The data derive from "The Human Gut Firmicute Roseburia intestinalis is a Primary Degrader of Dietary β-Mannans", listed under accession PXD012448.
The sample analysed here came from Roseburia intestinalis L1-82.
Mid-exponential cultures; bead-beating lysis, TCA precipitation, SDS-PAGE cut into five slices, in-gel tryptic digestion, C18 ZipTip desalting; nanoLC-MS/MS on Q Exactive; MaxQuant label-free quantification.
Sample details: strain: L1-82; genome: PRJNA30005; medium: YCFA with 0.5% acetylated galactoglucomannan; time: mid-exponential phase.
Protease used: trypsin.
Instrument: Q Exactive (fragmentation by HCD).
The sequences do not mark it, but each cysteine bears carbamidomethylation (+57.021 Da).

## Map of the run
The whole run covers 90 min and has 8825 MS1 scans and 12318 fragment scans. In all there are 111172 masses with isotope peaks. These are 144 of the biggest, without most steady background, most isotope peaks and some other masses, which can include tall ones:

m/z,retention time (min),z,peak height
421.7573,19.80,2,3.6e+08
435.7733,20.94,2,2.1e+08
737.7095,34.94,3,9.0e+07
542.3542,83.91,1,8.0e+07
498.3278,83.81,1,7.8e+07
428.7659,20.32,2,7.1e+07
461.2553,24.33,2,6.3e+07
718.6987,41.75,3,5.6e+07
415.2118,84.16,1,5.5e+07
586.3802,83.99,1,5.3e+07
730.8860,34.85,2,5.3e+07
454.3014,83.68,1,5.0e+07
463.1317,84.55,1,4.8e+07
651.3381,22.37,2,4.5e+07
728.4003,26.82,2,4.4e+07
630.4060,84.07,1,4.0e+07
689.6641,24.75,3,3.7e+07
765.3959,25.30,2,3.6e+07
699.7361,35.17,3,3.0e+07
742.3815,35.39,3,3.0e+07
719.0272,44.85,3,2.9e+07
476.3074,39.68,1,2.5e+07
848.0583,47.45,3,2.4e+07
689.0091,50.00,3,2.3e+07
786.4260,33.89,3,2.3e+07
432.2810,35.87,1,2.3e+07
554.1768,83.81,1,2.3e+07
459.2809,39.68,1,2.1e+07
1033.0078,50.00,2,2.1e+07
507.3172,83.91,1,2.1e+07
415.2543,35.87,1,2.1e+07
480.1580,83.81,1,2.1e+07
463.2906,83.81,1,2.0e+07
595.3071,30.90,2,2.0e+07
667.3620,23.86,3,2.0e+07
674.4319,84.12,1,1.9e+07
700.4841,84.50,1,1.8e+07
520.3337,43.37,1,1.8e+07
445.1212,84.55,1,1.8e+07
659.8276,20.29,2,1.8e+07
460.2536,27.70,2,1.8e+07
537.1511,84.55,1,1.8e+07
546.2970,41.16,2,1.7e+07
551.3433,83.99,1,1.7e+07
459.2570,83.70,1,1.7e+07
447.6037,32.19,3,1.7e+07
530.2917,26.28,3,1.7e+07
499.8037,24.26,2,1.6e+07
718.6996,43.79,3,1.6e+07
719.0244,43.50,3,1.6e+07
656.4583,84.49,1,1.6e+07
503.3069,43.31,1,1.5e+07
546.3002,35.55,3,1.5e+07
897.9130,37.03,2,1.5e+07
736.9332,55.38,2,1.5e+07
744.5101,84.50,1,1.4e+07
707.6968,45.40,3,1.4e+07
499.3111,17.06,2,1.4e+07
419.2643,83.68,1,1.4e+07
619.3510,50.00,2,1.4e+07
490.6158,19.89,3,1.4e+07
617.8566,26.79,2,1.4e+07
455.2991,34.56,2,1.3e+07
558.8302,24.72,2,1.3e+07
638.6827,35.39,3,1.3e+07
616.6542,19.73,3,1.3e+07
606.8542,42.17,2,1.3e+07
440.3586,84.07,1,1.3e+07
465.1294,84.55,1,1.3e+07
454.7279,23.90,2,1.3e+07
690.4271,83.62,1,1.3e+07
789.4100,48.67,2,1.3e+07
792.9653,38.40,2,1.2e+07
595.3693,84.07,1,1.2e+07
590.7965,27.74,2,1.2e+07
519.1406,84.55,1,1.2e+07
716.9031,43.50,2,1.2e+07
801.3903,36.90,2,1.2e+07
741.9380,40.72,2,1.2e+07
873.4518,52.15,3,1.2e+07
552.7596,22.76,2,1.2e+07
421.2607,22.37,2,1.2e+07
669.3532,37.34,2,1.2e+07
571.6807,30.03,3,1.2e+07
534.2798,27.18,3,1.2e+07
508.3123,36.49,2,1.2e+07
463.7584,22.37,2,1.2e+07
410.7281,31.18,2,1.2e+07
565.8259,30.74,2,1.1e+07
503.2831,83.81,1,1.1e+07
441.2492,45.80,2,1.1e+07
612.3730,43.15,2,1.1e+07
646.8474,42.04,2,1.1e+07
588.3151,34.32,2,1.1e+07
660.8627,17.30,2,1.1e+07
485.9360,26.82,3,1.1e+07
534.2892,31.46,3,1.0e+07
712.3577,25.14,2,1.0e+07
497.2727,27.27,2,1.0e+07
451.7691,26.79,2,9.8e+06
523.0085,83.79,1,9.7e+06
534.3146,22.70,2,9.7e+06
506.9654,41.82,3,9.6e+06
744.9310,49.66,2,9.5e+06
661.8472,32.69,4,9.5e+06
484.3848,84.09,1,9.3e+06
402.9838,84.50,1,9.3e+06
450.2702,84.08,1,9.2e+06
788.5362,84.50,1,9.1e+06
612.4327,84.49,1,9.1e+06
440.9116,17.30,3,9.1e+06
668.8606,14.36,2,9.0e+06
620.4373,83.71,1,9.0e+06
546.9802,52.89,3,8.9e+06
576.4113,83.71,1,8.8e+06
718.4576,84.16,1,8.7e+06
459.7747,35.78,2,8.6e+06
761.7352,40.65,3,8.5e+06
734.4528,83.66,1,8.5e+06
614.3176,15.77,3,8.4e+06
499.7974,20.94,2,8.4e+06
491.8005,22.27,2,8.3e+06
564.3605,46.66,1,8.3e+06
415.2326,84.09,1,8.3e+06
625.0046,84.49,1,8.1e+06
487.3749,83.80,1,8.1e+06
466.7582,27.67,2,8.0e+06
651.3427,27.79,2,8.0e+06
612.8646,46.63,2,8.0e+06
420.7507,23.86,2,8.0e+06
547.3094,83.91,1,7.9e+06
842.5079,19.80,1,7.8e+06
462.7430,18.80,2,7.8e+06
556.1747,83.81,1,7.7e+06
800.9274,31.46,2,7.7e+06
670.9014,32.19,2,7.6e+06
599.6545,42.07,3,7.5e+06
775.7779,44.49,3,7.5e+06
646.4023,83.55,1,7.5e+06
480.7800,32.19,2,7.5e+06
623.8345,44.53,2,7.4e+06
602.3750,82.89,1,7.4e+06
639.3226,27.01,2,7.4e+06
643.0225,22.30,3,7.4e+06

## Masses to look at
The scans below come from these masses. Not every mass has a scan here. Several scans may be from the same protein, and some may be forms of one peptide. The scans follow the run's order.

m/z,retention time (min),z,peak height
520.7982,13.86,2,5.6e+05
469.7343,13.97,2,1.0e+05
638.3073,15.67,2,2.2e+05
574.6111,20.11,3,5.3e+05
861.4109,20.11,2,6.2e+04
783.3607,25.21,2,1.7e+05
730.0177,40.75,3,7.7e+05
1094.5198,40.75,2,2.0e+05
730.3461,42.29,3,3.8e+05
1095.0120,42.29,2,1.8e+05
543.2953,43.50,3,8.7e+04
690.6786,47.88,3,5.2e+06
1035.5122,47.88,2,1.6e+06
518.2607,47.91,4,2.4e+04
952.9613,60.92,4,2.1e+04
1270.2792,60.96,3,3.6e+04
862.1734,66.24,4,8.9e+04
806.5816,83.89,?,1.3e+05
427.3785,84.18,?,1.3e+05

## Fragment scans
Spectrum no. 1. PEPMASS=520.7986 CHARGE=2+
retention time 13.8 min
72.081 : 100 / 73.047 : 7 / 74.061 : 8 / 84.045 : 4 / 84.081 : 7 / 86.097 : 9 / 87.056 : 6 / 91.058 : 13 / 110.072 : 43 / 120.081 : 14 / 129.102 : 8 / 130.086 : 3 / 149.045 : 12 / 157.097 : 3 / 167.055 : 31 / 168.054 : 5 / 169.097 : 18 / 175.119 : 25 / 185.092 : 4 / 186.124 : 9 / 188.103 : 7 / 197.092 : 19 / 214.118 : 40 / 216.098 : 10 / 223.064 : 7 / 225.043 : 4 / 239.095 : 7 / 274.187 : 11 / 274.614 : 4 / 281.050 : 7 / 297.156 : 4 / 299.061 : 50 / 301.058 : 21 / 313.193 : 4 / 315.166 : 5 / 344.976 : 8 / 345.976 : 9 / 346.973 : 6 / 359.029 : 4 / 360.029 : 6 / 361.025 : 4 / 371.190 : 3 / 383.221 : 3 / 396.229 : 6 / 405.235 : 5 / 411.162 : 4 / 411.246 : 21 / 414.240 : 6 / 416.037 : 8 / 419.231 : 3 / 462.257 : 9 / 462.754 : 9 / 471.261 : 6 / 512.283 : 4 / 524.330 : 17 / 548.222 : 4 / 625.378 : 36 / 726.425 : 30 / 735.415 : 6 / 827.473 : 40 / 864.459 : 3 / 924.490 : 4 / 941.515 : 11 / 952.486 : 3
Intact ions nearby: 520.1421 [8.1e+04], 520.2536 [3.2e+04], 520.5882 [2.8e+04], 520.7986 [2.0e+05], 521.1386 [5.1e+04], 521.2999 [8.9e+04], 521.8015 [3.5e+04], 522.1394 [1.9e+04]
First choice: VNTTTLHVR
Confidence in the match: very strong, 99%
From: Gamma-DL-glutamyl hydrolase (pgdS, C7G5B1)
Peak labels:
- imm. V, 72.081
- imm. T, 74.061
- imm. L/I, 86.097
- imm. N, 87.056
- imm. H, 110.072
- y1, 175.119
- a2, 186.124
- internal NT-CO, 188.103
- b2-NH3, 197.092
- b2, 214.118
- internal NT, 216.098
- y2, 274.187
- b3-H2O, 297.156
- y5^2, 313.193
- b3, 315.166
- y7-H2O^2, 405.235
- y3, 411.246
- y7^2, 414.240
- y8-H2O^2, 462.257
- y8-H2O^2 isotope, 462.754
- y8^2, 471.261
- parent-NH3^2, 512.283
- y4, 524.330
- y5, 625.378
- y6, 726.425
- y7, 827.473
- y8-NH3, 924.490
- y8, 941.515

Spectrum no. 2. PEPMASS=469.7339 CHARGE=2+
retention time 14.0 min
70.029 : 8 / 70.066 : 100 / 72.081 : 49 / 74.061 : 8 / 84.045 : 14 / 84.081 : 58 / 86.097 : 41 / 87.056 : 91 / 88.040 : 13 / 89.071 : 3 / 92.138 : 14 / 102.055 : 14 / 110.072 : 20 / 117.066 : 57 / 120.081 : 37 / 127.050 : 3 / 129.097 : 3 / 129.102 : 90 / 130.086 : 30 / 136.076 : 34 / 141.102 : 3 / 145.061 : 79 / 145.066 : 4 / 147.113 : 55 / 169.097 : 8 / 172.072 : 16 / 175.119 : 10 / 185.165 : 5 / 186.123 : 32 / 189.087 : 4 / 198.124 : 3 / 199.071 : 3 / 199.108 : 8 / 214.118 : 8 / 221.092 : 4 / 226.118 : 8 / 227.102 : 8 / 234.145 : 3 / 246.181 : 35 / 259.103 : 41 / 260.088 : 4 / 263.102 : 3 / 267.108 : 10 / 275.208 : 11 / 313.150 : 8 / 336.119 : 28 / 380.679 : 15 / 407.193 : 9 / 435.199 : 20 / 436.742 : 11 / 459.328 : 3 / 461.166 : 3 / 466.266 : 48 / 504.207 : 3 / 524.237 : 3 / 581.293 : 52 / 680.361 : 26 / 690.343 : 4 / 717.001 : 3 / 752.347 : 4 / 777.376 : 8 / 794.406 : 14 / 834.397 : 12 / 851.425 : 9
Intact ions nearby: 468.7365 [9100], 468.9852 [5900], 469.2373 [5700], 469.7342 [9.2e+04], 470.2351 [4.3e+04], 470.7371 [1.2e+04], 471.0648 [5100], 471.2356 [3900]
First choice: SGNVDGYVK
Confidence in the match: very strong, 99%
From: Gamma-DL-glutamyl hydrolase (pgdS, C7G5B1)
Peak labels:
- imm. V, 72.081
- imm. K-NH3, 84.081
- imm. N, 87.056
- imm. D, 88.040
- a2, 117.066
- b2-H2O, 127.050
- y1-H2O, 129.102
- y1-NH3, 130.086
- imm. Y, 136.076
- b2, 145.061
- y1, 147.113
- internal GN, 172.072
- internal NV-CO, 186.123
- internal NV, 214.118
- internal GY, 221.092
- y2, 246.181
- b3, 259.103
- internal DGY, 336.119
- y4, 466.266
- y5, 581.293
- y6, 680.361
- y7-NH3, 777.376
- y7, 794.406
- y8-NH3, 834.397
- y8, 851.425

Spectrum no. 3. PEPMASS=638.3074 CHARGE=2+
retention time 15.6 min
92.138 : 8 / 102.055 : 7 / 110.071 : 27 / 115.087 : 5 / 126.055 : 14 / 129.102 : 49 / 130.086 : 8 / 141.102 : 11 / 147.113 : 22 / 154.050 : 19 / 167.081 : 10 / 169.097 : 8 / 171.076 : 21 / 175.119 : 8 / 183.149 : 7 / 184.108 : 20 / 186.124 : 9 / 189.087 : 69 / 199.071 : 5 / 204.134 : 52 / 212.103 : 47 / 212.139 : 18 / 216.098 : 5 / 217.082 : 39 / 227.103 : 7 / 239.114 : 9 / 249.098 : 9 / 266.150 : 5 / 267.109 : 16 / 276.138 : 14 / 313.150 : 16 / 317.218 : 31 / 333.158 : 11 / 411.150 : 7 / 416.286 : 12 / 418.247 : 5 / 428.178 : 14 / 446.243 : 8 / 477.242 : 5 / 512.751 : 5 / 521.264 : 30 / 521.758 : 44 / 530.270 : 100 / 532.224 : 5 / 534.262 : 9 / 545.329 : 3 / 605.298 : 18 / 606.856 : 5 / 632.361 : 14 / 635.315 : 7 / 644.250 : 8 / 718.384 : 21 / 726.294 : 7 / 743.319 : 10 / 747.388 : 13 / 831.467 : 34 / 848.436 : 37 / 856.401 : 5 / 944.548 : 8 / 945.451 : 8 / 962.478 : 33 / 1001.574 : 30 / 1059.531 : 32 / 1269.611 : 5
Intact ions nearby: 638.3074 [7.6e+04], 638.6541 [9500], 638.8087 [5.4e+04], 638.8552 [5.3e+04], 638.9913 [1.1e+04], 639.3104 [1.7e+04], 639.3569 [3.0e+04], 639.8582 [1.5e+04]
First choice: SEPNTDSEVLGK
Confidence in the match: very strong, 99%
From: Gamma-DL-glutamyl hydrolase (pgdS, C7G5B1)
Peak labels:
- imm. E, 102.055
- y1-H2O, 129.102
- y1-NH3, 130.086
- y1, 147.113
- internal PN-CO, 184.108
- y2-H2O, 186.124
- a2, 189.087
- b2-H2O, 199.071
- y2, 204.134
- internal PN, 212.103
- internal NT, 216.098
- b2, 217.082
- internal EP, 227.103
- internal PNT, 313.150
- y3, 317.218
- b4-NH3, 411.150
- y4, 416.286
- b4, 428.178
- y10-H2O^2, 521.264
- y10-NH3^2, 521.758
- y10^2, 530.270
- y5, 545.329
- y6, 632.361
- b6, 644.250
- y7, 747.388
- y8, 848.436
- y9-NH3, 945.451
- y9, 962.478
- y10, 1059.531
Likely also present: M(ox)KGIILAGGSGTR, charge 2, m/z 638.86; its peaks: y1 175.119, b2 276.138, b3 333.158, b4 446.243, y5 477.242, y6 534.262, y7 605.298, y8 718.384, y9 831.467, y10 944.548, y11 1001.574

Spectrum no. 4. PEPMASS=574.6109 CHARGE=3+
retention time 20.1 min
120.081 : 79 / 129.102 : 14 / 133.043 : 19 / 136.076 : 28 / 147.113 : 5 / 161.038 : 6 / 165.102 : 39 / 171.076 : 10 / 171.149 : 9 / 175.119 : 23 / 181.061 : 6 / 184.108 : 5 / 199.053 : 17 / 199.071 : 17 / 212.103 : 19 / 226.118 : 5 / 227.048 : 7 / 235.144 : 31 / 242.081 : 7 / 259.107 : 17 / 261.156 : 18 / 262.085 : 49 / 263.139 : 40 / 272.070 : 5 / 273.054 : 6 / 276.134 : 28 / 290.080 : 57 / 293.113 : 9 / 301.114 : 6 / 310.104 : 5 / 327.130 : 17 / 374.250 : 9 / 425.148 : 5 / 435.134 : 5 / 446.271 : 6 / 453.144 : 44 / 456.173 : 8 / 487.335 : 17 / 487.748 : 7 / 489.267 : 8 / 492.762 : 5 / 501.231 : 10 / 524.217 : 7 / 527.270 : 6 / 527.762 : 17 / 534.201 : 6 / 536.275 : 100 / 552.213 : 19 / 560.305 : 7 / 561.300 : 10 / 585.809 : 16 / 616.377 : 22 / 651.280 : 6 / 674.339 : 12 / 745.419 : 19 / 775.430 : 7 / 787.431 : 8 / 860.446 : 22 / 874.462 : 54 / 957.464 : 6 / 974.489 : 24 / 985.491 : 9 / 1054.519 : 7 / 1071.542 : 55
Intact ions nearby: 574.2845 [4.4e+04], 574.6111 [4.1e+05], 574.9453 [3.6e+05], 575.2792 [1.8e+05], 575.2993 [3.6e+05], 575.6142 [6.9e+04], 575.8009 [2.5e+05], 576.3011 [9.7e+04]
First choice: CEYVVPNDEELAKR
Confidence in the match: very strong, 99%
From: Gamma-DL-glutamyl hydrolase (pgdS, C7G5B1)
Peak labels:
- a1, 133.043
- imm. Y, 136.076
- y1, 175.119
- internal PN-CO, 184.108
- internal PN, 212.103
- internal YV-CO, 235.144
- a2, 262.085
- internal YV, 263.139
- b2-H2O, 272.070
- b2, 290.080
- internal EY, 293.113
- internal PND, 327.130
- y3, 374.250
- a3, 425.148
- b3-H2O, 435.134
- b3, 453.144
- internal PNDE, 456.173
- y4, 487.335
- y8^2, 487.748
- a4, 524.217
- y9-H2O^2, 527.270
- y9-NH3^2, 527.762
- b4-H2O, 534.201
- y9^2, 536.275
- b4, 552.213
- y10^2, 585.809
- y5, 616.377
- b5, 651.280
- y6, 745.419
- y7, 860.446
- y8-NH3, 957.464
- y8, 974.489
- y9-NH3, 1054.519
- y9, 1071.542

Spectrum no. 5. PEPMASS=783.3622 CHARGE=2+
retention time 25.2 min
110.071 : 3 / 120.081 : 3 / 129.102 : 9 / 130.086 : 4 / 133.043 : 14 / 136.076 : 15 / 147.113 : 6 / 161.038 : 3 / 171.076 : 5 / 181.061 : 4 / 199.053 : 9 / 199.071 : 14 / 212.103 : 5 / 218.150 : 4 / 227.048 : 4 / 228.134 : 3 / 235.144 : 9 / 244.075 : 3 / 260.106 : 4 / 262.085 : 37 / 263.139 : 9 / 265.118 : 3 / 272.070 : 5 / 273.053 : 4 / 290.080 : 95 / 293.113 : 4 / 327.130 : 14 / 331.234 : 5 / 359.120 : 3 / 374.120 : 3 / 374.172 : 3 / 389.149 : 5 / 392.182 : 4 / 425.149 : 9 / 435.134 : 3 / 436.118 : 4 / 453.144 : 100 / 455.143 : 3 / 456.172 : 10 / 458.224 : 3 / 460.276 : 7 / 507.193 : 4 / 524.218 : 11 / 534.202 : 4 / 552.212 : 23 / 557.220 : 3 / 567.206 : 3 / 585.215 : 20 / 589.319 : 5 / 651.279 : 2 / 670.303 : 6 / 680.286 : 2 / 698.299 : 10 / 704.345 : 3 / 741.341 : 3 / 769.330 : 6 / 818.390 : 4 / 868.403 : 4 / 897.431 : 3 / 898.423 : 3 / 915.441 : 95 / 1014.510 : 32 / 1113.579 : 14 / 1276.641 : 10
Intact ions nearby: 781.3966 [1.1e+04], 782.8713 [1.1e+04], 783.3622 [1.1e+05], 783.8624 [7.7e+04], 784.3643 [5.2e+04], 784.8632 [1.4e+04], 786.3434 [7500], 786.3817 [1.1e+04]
Relative to scan 4, this peptide measures about 156.10 Da lighter. The peaks in common include that scan's b2, b3, b4 and b5. Shifted by that mass: that scan's y3 to 218.150 (y2 here), y4 to 331.234 (y3 here), y5 to 460.276 (y4 here), y6 to 589.319 (y5 here), y7 to 704.345 (y6 here).
First choice: CEYVVPNDEELAK
Confidence in the match: very strong, 99%
From: Gamma-DL-glutamyl hydrolase (pgdS, C7G5B1)
Peak labels:
- y1-H2O, 129.102
- y1-NH3, 130.086
- a1, 133.043
- imm. Y, 136.076
- y1, 147.113
- internal PN, 212.103
- y2, 218.150
- internal YV-CO, 235.144
- a2, 262.085
- internal YV, 263.139
- internal EY-CO, 265.118
- b2-H2O, 272.070
- b2, 290.080
- internal EY, 293.113
- internal PND, 327.130
- y3, 331.234
- internal NDE, 359.120
- internal DEE, 374.120
- internal EYV-H2O, 374.172
- internal EYV, 392.182
- a3, 425.149
- b3-H2O, 435.134
- b3, 453.144
- internal PNDE, 456.172
- y8^2, 458.224
- y4, 460.276
- a4, 524.218
- b4-H2O, 534.202
- b4, 552.212
- internal PNDEE, 585.215
- y5, 589.319
- b5, 651.279
- internal PNDEEL, 698.299
- y6, 704.345
- y7, 818.390
- y8-H2O, 897.431
- y8-NH3, 898.423
- y8, 915.441
- y9, 1014.510
- y10, 1113.579
- y11, 1276.641

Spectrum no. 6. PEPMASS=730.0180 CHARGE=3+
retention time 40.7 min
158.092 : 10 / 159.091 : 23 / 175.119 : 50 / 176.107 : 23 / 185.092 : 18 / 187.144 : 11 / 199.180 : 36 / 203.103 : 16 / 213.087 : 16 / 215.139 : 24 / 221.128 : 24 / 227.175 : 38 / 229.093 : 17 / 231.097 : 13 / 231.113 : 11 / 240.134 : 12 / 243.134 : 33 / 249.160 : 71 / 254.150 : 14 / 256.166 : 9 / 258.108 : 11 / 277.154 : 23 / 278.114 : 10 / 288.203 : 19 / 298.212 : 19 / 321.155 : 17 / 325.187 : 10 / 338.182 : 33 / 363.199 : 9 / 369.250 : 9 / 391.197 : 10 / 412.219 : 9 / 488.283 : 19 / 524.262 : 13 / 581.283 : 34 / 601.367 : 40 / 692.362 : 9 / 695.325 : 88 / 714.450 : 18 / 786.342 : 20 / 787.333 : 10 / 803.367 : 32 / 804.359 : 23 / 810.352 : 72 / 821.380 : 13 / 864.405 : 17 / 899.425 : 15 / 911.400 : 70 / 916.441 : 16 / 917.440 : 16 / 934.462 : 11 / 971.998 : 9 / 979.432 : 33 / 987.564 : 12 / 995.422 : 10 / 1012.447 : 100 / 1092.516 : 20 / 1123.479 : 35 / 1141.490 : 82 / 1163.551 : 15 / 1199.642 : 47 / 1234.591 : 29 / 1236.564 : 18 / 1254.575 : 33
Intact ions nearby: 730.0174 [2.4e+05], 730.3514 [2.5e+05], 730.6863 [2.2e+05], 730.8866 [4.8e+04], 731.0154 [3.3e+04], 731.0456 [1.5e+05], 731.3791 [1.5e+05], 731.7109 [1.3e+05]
First choice: LYNNSAGTILETTDNGWYR
Confidence in the match: very strong, 99%
From: Gamma-DL-glutamyl hydrolase (pgdS, C7G5B1)
Peak labels:
- y1-NH3, 158.092
- imm. W, 159.091
- y1, 175.119
- internal TT-H2O, 185.092
- internal TI-CO, 187.144
- internal IL-CO, 199.180
- internal TT, 203.103
- internal ET-H2O, 213.087
- internal TI, 215.139
- internal IL, 227.175
- internal NN, 229.093
- internal ET, 231.097
- internal LE, 243.134
- a2, 249.160
- b2, 277.154
- internal YN, 278.114
- y2-NH3, 321.155
- y2, 338.182
- a3, 363.199
- b3, 391.197
- y3, 524.262
- y4, 581.283
- y5, 695.325
- b8-H2O, 803.367
- b8-NH3, 804.359
- y6, 810.352
- b8, 821.380
- y16^2, 899.425
- y7, 911.400
- b9-NH3, 917.440
- b9, 934.462
- y8-NH3, 995.422
- y8, 1012.447
- y9-H2O, 1123.479
- y9, 1141.490
- y10-H2O, 1236.564
- y10, 1254.575

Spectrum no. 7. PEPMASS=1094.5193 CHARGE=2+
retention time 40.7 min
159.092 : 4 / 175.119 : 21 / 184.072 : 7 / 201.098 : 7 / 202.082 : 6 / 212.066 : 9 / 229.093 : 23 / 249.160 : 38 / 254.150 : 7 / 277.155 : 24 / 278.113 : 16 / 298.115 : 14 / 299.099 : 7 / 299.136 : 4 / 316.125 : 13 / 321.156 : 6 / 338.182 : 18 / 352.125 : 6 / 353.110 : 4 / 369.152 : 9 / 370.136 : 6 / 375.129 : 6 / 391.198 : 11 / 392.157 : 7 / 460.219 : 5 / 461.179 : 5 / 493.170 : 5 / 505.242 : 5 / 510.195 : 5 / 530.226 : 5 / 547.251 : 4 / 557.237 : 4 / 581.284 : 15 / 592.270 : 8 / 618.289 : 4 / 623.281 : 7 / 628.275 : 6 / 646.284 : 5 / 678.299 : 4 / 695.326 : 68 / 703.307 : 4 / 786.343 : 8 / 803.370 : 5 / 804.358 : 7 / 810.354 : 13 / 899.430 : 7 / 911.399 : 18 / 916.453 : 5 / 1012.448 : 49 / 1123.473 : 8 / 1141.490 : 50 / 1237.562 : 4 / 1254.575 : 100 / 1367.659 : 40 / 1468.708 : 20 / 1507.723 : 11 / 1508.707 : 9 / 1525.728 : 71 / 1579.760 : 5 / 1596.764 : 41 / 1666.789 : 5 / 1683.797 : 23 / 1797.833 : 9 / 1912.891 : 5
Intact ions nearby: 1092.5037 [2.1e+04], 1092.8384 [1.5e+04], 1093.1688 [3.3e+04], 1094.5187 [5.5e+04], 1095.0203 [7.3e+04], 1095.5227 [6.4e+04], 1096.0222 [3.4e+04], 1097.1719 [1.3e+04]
The same neutral mass as scan 6, in a different charge state and at about the same time. Recurring here: that scan's y4, y5, y6, y7, y8, y9, y10 and y16^2.
First choice: LYNNSAGTILETTDNGWYR
Confidence in the match: very strong, 99%
From: Gamma-DL-glutamyl hydrolase (pgdS, C7G5B1)
Peak labels:
- imm. W, 159.092
- y1, 175.119
- internal NS-H2O, 184.072
- internal NN-CO, 201.098
- internal NS, 202.082
- internal NN, 229.093
- a2, 249.160
- b2, 277.155
- internal YN, 278.113
- internal NNS-H2O, 298.115
- internal NNS, 316.125
- y2-NH3, 321.156
- y2, 338.182
- b3, 391.198
- internal YNN, 392.157
- b4, 505.242
- y4, 581.284
- b5, 592.270
- b6-NH3, 646.284
- y5-NH3, 678.299
- y5, 695.326
- b7-NH3, 703.307
- b8-H2O, 803.370
- b8-NH3, 804.358
- y6, 810.354
- y16^2, 899.430
- y7, 911.399
- b9-H2O, 916.453
- y8, 1012.448
- y9-H2O, 1123.473
- y9, 1141.490
- y10, 1254.575
- y11, 1367.659
- y12, 1468.708
- y13-H2O, 1507.723
- y13-NH3, 1508.707
- y13, 1525.728
- y14, 1596.764
- y15, 1683.797
- y16, 1797.833

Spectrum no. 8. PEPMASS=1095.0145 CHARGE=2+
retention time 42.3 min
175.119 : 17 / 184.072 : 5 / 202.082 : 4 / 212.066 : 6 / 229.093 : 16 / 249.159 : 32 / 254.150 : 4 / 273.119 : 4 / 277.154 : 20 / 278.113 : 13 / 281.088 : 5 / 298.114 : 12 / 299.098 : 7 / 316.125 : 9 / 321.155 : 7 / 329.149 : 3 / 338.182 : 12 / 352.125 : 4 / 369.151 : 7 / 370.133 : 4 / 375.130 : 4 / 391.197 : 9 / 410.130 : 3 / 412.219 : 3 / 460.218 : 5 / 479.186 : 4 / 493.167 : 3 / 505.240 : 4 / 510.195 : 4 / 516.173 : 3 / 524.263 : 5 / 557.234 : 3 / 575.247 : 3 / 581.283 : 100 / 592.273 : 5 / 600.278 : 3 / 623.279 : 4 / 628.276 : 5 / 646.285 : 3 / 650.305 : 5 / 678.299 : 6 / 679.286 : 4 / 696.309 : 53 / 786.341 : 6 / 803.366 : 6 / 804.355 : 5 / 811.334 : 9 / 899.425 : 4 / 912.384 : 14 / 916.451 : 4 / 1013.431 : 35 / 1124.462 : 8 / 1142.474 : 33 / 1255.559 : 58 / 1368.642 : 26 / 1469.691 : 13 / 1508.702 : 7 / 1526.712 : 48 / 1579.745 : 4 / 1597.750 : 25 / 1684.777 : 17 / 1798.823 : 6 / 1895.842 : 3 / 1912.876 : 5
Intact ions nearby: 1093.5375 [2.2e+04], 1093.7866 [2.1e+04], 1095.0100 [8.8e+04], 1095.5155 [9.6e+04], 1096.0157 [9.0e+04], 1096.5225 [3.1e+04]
Against scan 6, this peptide measures about 0.98 Da heavier. The peaks in common include that scan's b2, b3, y1, y2, y3 and y4. Shifted by that mass: scan 6's y5 to 696.309, y6 to 811.334, y7 to 912.384, y8 to 1013.431, y9 to 1142.474.
First choice: LYNNSAGTILETTDN(deam)GWYR
Confidence in the match: very strong, 99%
From: Gamma-DL-glutamyl hydrolase (pgdS, C7G5B1)
Peak labels:
- y1, 175.119
- internal NS-H2O, 184.072
- internal NS, 202.082
- internal NN, 229.093
- a2, 249.159
- internal NSA, 273.119
- b2, 277.154
- internal YN, 278.113
- internal NNS-H2O, 298.114
- internal NNS, 316.125
- y2-NH3, 321.155
- y2, 338.182
- b3, 391.197
- internal YNNS, 479.186
- b4, 505.240
- y3, 524.263
- b5-NH3, 575.247
- y4, 581.283
- b5, 592.273
- y10^2, 628.276
- b6-NH3, 646.285
- y5-NH3, 679.286
- y5, 696.309
- b8-H2O, 803.366
- b8-NH3, 804.355
- y6, 811.334
- y7, 912.384
- b9-H2O, 916.451
- y8, 1013.431
- y9-H2O, 1124.462
- y9, 1142.474
- y10, 1255.559
- y11, 1368.642
- y12, 1469.691
- y13-H2O, 1508.702
- y13, 1526.712
- y14-H2O, 1579.745
- y14, 1597.750
- y15, 1684.777
- y16, 1798.823
- y17-NH3, 1895.842
- y17, 1912.876

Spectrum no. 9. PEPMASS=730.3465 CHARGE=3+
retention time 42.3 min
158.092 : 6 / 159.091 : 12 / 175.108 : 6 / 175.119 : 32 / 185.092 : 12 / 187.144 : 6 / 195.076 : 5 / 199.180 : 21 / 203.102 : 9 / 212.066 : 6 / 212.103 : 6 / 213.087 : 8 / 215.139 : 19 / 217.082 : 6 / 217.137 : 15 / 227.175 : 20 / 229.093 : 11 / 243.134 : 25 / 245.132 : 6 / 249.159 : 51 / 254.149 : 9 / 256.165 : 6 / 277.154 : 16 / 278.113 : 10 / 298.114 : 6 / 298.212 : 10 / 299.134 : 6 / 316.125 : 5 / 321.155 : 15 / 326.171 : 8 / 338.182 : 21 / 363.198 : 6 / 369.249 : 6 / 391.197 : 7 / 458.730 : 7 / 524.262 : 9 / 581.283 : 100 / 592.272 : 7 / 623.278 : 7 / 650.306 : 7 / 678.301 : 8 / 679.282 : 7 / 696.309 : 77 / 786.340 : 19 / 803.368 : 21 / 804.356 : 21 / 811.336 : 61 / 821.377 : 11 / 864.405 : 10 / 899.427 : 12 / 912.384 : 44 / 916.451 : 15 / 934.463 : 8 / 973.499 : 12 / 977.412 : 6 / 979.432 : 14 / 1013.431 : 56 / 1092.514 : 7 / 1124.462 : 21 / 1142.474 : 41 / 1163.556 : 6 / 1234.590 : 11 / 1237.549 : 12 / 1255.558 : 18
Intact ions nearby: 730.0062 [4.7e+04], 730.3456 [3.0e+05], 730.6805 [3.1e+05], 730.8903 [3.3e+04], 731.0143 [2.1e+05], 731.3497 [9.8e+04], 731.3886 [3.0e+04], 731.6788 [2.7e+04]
Same neutral mass as scan 8, in a different charge state and at about the same time. Recurring here: that scan's y3, y4, y5, y6, y7, y8, y9 and y10.
First choice: LYNNSAGTILETTDN(deam)GWYR
Confidence in the match: very strong, 99%
From: Gamma-DL-glutamyl hydrolase (pgdS, C7G5B1)
Peak labels:
- y1-NH3, 158.092
- imm. W, 159.091
- internal TT-CO, 175.108
- y1, 175.119
- internal TT-H2O, 185.092
- internal TI-CO, 187.144
- internal IL-CO, 199.180
- internal TT, 203.102
- internal TI, 215.139
- internal TD, 217.082
- internal IL, 227.175
- internal NN, 229.093
- internal LE, 243.134
- a2, 249.159
- b2, 277.154
- internal YN, 278.113
- internal NNS-H2O, 298.114
- internal NNS, 316.125
- y2-NH3, 321.155
- y2, 338.182
- a3, 363.198
- b3, 391.197
- y3, 524.262
- y4, 581.283
- b5, 592.272
- y5-NH3, 679.282
- y5, 696.309
- b8-H2O, 803.368
- b8-NH3, 804.356
- y6, 811.336
- b8, 821.377
- y7, 912.384
- b9-H2O, 916.451
- b9, 934.463
- y8, 1013.431
- y9-H2O, 1124.462
- y9, 1142.474
- y10-H2O, 1237.549
- y10, 1255.558

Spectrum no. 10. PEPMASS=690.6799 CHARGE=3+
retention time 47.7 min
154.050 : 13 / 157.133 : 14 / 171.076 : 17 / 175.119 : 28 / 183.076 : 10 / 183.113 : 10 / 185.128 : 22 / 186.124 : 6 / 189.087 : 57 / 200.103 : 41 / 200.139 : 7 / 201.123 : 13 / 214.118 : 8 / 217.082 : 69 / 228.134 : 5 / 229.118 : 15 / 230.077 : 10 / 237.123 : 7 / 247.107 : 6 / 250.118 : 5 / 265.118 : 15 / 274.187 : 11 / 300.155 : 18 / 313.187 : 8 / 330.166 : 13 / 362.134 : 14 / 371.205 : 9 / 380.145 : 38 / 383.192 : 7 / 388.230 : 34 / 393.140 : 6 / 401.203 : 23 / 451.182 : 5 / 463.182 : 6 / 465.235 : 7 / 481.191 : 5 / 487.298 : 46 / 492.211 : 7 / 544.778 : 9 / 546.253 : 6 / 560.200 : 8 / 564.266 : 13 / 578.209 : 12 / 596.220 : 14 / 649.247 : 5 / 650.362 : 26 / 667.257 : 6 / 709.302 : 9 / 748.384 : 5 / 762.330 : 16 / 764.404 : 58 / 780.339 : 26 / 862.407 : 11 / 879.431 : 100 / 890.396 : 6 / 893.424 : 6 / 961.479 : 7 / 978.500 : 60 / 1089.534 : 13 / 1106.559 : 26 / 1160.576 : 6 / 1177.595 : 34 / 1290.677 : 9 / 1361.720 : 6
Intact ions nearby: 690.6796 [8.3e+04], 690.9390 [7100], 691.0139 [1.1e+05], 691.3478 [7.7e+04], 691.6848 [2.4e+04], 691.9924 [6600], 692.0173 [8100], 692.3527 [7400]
First choice: SEYTDIAIAQVDNYVNVR
Confidence in the match: very strong, 99%
From: Gamma-DL-glutamyl hydrolase (pgdS, C7G5B1)
Peak labels:
- internal IA-CO, 157.133
- y1, 175.119
- internal IA, 185.128
- internal VN-CO, 186.124
- a2, 189.087
- internal AQ, 200.103
- internal QV-CO, 200.139
- internal DI-CO, 201.123
- internal VN, 214.118
- b2, 217.082
- internal QV, 228.134
- internal DI, 229.118
- internal DN, 230.077
- internal YT-CO, 237.123
- internal YT-H2O, 247.107
- internal YT, 265.118
- y2, 274.187
- internal DIA, 300.155
- internal IAQ, 313.187
- internal TDI, 330.166
- b3-H2O, 362.134
- y3-NH3, 371.205
- b3, 380.145
- y3, 388.230
- internal DNY, 393.140
- internal TDIA, 401.203
- b4-H2O, 463.182
- b4, 481.191
- y4, 487.298
- internal VDNY, 492.211
- y9-H2O^2, 544.778
- b5-H2O, 578.209
- b5, 596.220
- y5, 650.362
- b6, 709.302
- b7-H2O, 762.330
- y6, 764.404
- b7, 780.339
- y7-NH3, 862.407
- y7, 879.431
- b8, 893.424
- y8-NH3, 961.479
- y8, 978.500
- y9-NH3, 1089.534
- y9, 1106.559
- y10-NH3, 1160.576
- y10, 1177.595
- y11, 1290.677
- y12, 1361.720

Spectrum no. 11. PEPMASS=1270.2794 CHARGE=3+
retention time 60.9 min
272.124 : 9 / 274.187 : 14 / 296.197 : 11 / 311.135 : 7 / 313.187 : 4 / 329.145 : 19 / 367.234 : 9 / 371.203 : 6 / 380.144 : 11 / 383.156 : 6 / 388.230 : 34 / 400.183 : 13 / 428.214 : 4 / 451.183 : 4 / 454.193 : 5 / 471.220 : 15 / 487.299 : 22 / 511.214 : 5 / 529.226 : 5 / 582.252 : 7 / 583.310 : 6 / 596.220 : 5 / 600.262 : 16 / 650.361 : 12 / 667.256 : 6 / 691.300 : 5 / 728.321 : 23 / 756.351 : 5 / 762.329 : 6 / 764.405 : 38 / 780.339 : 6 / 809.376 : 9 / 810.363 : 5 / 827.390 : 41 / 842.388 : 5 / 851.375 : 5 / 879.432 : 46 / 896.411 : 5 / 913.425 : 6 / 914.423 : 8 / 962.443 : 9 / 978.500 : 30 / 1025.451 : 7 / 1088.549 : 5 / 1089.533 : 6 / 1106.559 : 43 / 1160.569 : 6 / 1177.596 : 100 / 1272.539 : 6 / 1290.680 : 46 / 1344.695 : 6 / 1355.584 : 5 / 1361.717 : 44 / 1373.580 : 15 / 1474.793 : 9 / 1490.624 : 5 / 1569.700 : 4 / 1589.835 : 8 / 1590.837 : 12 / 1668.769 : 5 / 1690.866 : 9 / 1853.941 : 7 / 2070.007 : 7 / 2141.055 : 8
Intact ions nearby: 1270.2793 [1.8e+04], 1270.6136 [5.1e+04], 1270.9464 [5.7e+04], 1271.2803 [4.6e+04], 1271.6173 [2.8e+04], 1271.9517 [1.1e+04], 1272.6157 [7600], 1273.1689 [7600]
Against scan 10, this peptide measures about 1738.80 Da heavier. Shared peaks include that scan's y5, y6, y7, y8, y9, y10, y11 and y12.
First choice: AAEQAEQVSENDTPVVASEYTDIAIAQVDNYVNVR
Confidence in the match: very strong, 99%
From: Gamma-DL-glutamyl hydrolase (pgdS, C7G5B1)
Peak labels:
- b3, 272.124
- y2, 274.187
- internal PVV, 296.197
- internal AEQ-H2O, 311.135
- internal IAQ, 313.187
- internal AEQ, 329.145
- internal PVVA, 367.234
- y3-NH3, 371.203
- internal SEY, 380.144
- b4-NH3, 383.156
- y3, 388.230
- b4, 400.183
- internal AEQV, 428.214
- internal ASEY, 451.183
- b5-NH3, 454.193
- b5, 471.220
- y4, 487.299
- b6-H2O, 582.252
- internal PVVASE, 583.310
- b6, 600.262
- y5, 650.361
- b7, 728.321
- y6, 764.405
- b8-H2O, 809.376
- b8-NH3, 810.363
- b8, 827.390
- y7, 879.432
- b9-H2O, 896.411
- b9, 914.423
- y8, 978.500
- b10-H2O, 1025.451
- y9-H2O, 1088.549
- y9-NH3, 1089.533
- y9, 1106.559
- y10-NH3, 1160.569
- y10, 1177.596
- b12, 1272.539
- y11, 1290.680
- y12-NH3, 1344.695
- y12, 1361.717
- b13, 1373.580
- y13, 1474.793
- b15, 1569.700
- y14, 1589.835
- y14 isotope, 1590.837
- b16, 1668.769
- y15, 1690.866
- y16, 1853.941
- y18, 2070.007
- y19, 2141.055

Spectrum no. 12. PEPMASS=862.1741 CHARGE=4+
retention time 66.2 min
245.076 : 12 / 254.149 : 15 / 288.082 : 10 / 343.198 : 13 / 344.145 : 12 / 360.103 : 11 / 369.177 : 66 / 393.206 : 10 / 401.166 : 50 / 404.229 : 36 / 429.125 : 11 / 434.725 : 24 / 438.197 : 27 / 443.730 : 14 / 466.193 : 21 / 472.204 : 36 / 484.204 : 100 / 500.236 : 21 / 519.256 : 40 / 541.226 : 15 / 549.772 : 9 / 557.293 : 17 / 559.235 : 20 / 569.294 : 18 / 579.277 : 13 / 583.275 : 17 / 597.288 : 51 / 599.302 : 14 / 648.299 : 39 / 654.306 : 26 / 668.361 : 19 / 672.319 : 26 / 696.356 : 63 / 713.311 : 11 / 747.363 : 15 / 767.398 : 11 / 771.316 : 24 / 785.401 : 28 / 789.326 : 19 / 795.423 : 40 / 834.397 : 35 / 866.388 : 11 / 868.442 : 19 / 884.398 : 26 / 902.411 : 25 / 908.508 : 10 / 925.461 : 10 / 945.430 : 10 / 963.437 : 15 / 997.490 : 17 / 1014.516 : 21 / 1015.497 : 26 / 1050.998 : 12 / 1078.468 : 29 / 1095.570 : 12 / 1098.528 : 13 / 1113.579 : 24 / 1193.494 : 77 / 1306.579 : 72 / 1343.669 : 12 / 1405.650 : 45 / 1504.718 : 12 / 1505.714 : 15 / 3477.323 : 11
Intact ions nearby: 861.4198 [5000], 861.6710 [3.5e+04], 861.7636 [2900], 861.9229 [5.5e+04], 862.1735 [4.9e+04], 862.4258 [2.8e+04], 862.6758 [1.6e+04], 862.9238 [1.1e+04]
First choice: TEPSTDASILTQVPVGDDLVVIDDESVEDWAK selected as M+2
Confidence in the match: strong, 90%
From: Gamma-DL-glutamyl hydrolase (pgdS, C7G5B1)
Peak labels:
- internal PVG, 254.149
- internal GDD, 288.082
- internal LTQ, 343.198
- internal DDL, 344.145
- internal DDE, 360.103
- internal PVGD, 369.177
- internal PSTD, 401.166
- y3, 404.229
- internal PSTDA, 472.204
- internal PVGDD, 484.204
- y4, 519.256
- internal PSTDAS, 559.235
- internal PVGDDL, 597.288
- y5, 648.299
- y6, 747.363
- b8-H2O, 771.316
- b8, 789.326
- y7, 834.397
- b9-H2O, 884.398
- b9, 902.411
- y8-H2O, 945.430
- y8, 963.437
- b10-H2O, 997.490
- b10, 1015.497
- y19^2, 1050.998
- y9, 1078.468
- b11-H2O, 1098.528
- y10, 1193.494
- y11, 1306.579
- b13, 1343.669
- y12, 1405.650
- y13, 1504.718
- y13 isotope, 1505.714

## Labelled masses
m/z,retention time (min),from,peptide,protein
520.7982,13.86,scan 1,VNTTTLHVR,pgdS
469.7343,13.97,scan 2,SGNVDGYVK,pgdS
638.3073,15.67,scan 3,SEPNTDSEVLGK,pgdS
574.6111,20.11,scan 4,CEYVVPNDEELAKR,pgdS
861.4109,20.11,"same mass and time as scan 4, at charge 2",CEYVVPNDEELAKR,pgdS
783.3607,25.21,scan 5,CEYVVPNDEELAK,pgdS
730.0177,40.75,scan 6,LYNNSAGTILETTDNGWYR,pgdS
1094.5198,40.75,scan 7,LYNNSAGTILETTDNGWYR,pgdS
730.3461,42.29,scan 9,LYNNSAGTILETTDN(deam)GWYR,pgdS
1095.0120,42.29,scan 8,LYNNSAGTILETTDN(deam)GWYR,pgdS
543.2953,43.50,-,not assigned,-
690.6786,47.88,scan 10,SEYTDIAIAQVDNYVNVR,pgdS
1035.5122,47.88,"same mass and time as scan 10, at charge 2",SEYTDIAIAQVDNYVNVR,pgdS
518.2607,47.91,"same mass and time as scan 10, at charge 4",SEYTDIAIAQVDNYVNVR,pgdS
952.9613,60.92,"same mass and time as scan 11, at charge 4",AAEQAEQVSENDTPVVASEYTDIAIAQVDNYVNVR,pgdS
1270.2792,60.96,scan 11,AAEQAEQVSENDTPVVASEYTDIAIAQVDNYVNVR,pgdS
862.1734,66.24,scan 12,TEPSTDASILTQVPVGDDLVVIDDESVEDWAK selected as M+2,pgdS
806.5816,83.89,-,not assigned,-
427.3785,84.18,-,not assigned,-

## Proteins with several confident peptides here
- Scans 1, 2, 3, 4, 5, 6, 7, 8, 9, 10, 11 and 12: 9 peptides of Gamma-DL-glutamyl hydrolase (pgdS, C7G5B1). These scans cover residues 71-136, 139-161 and 169-209 of its 398 residues.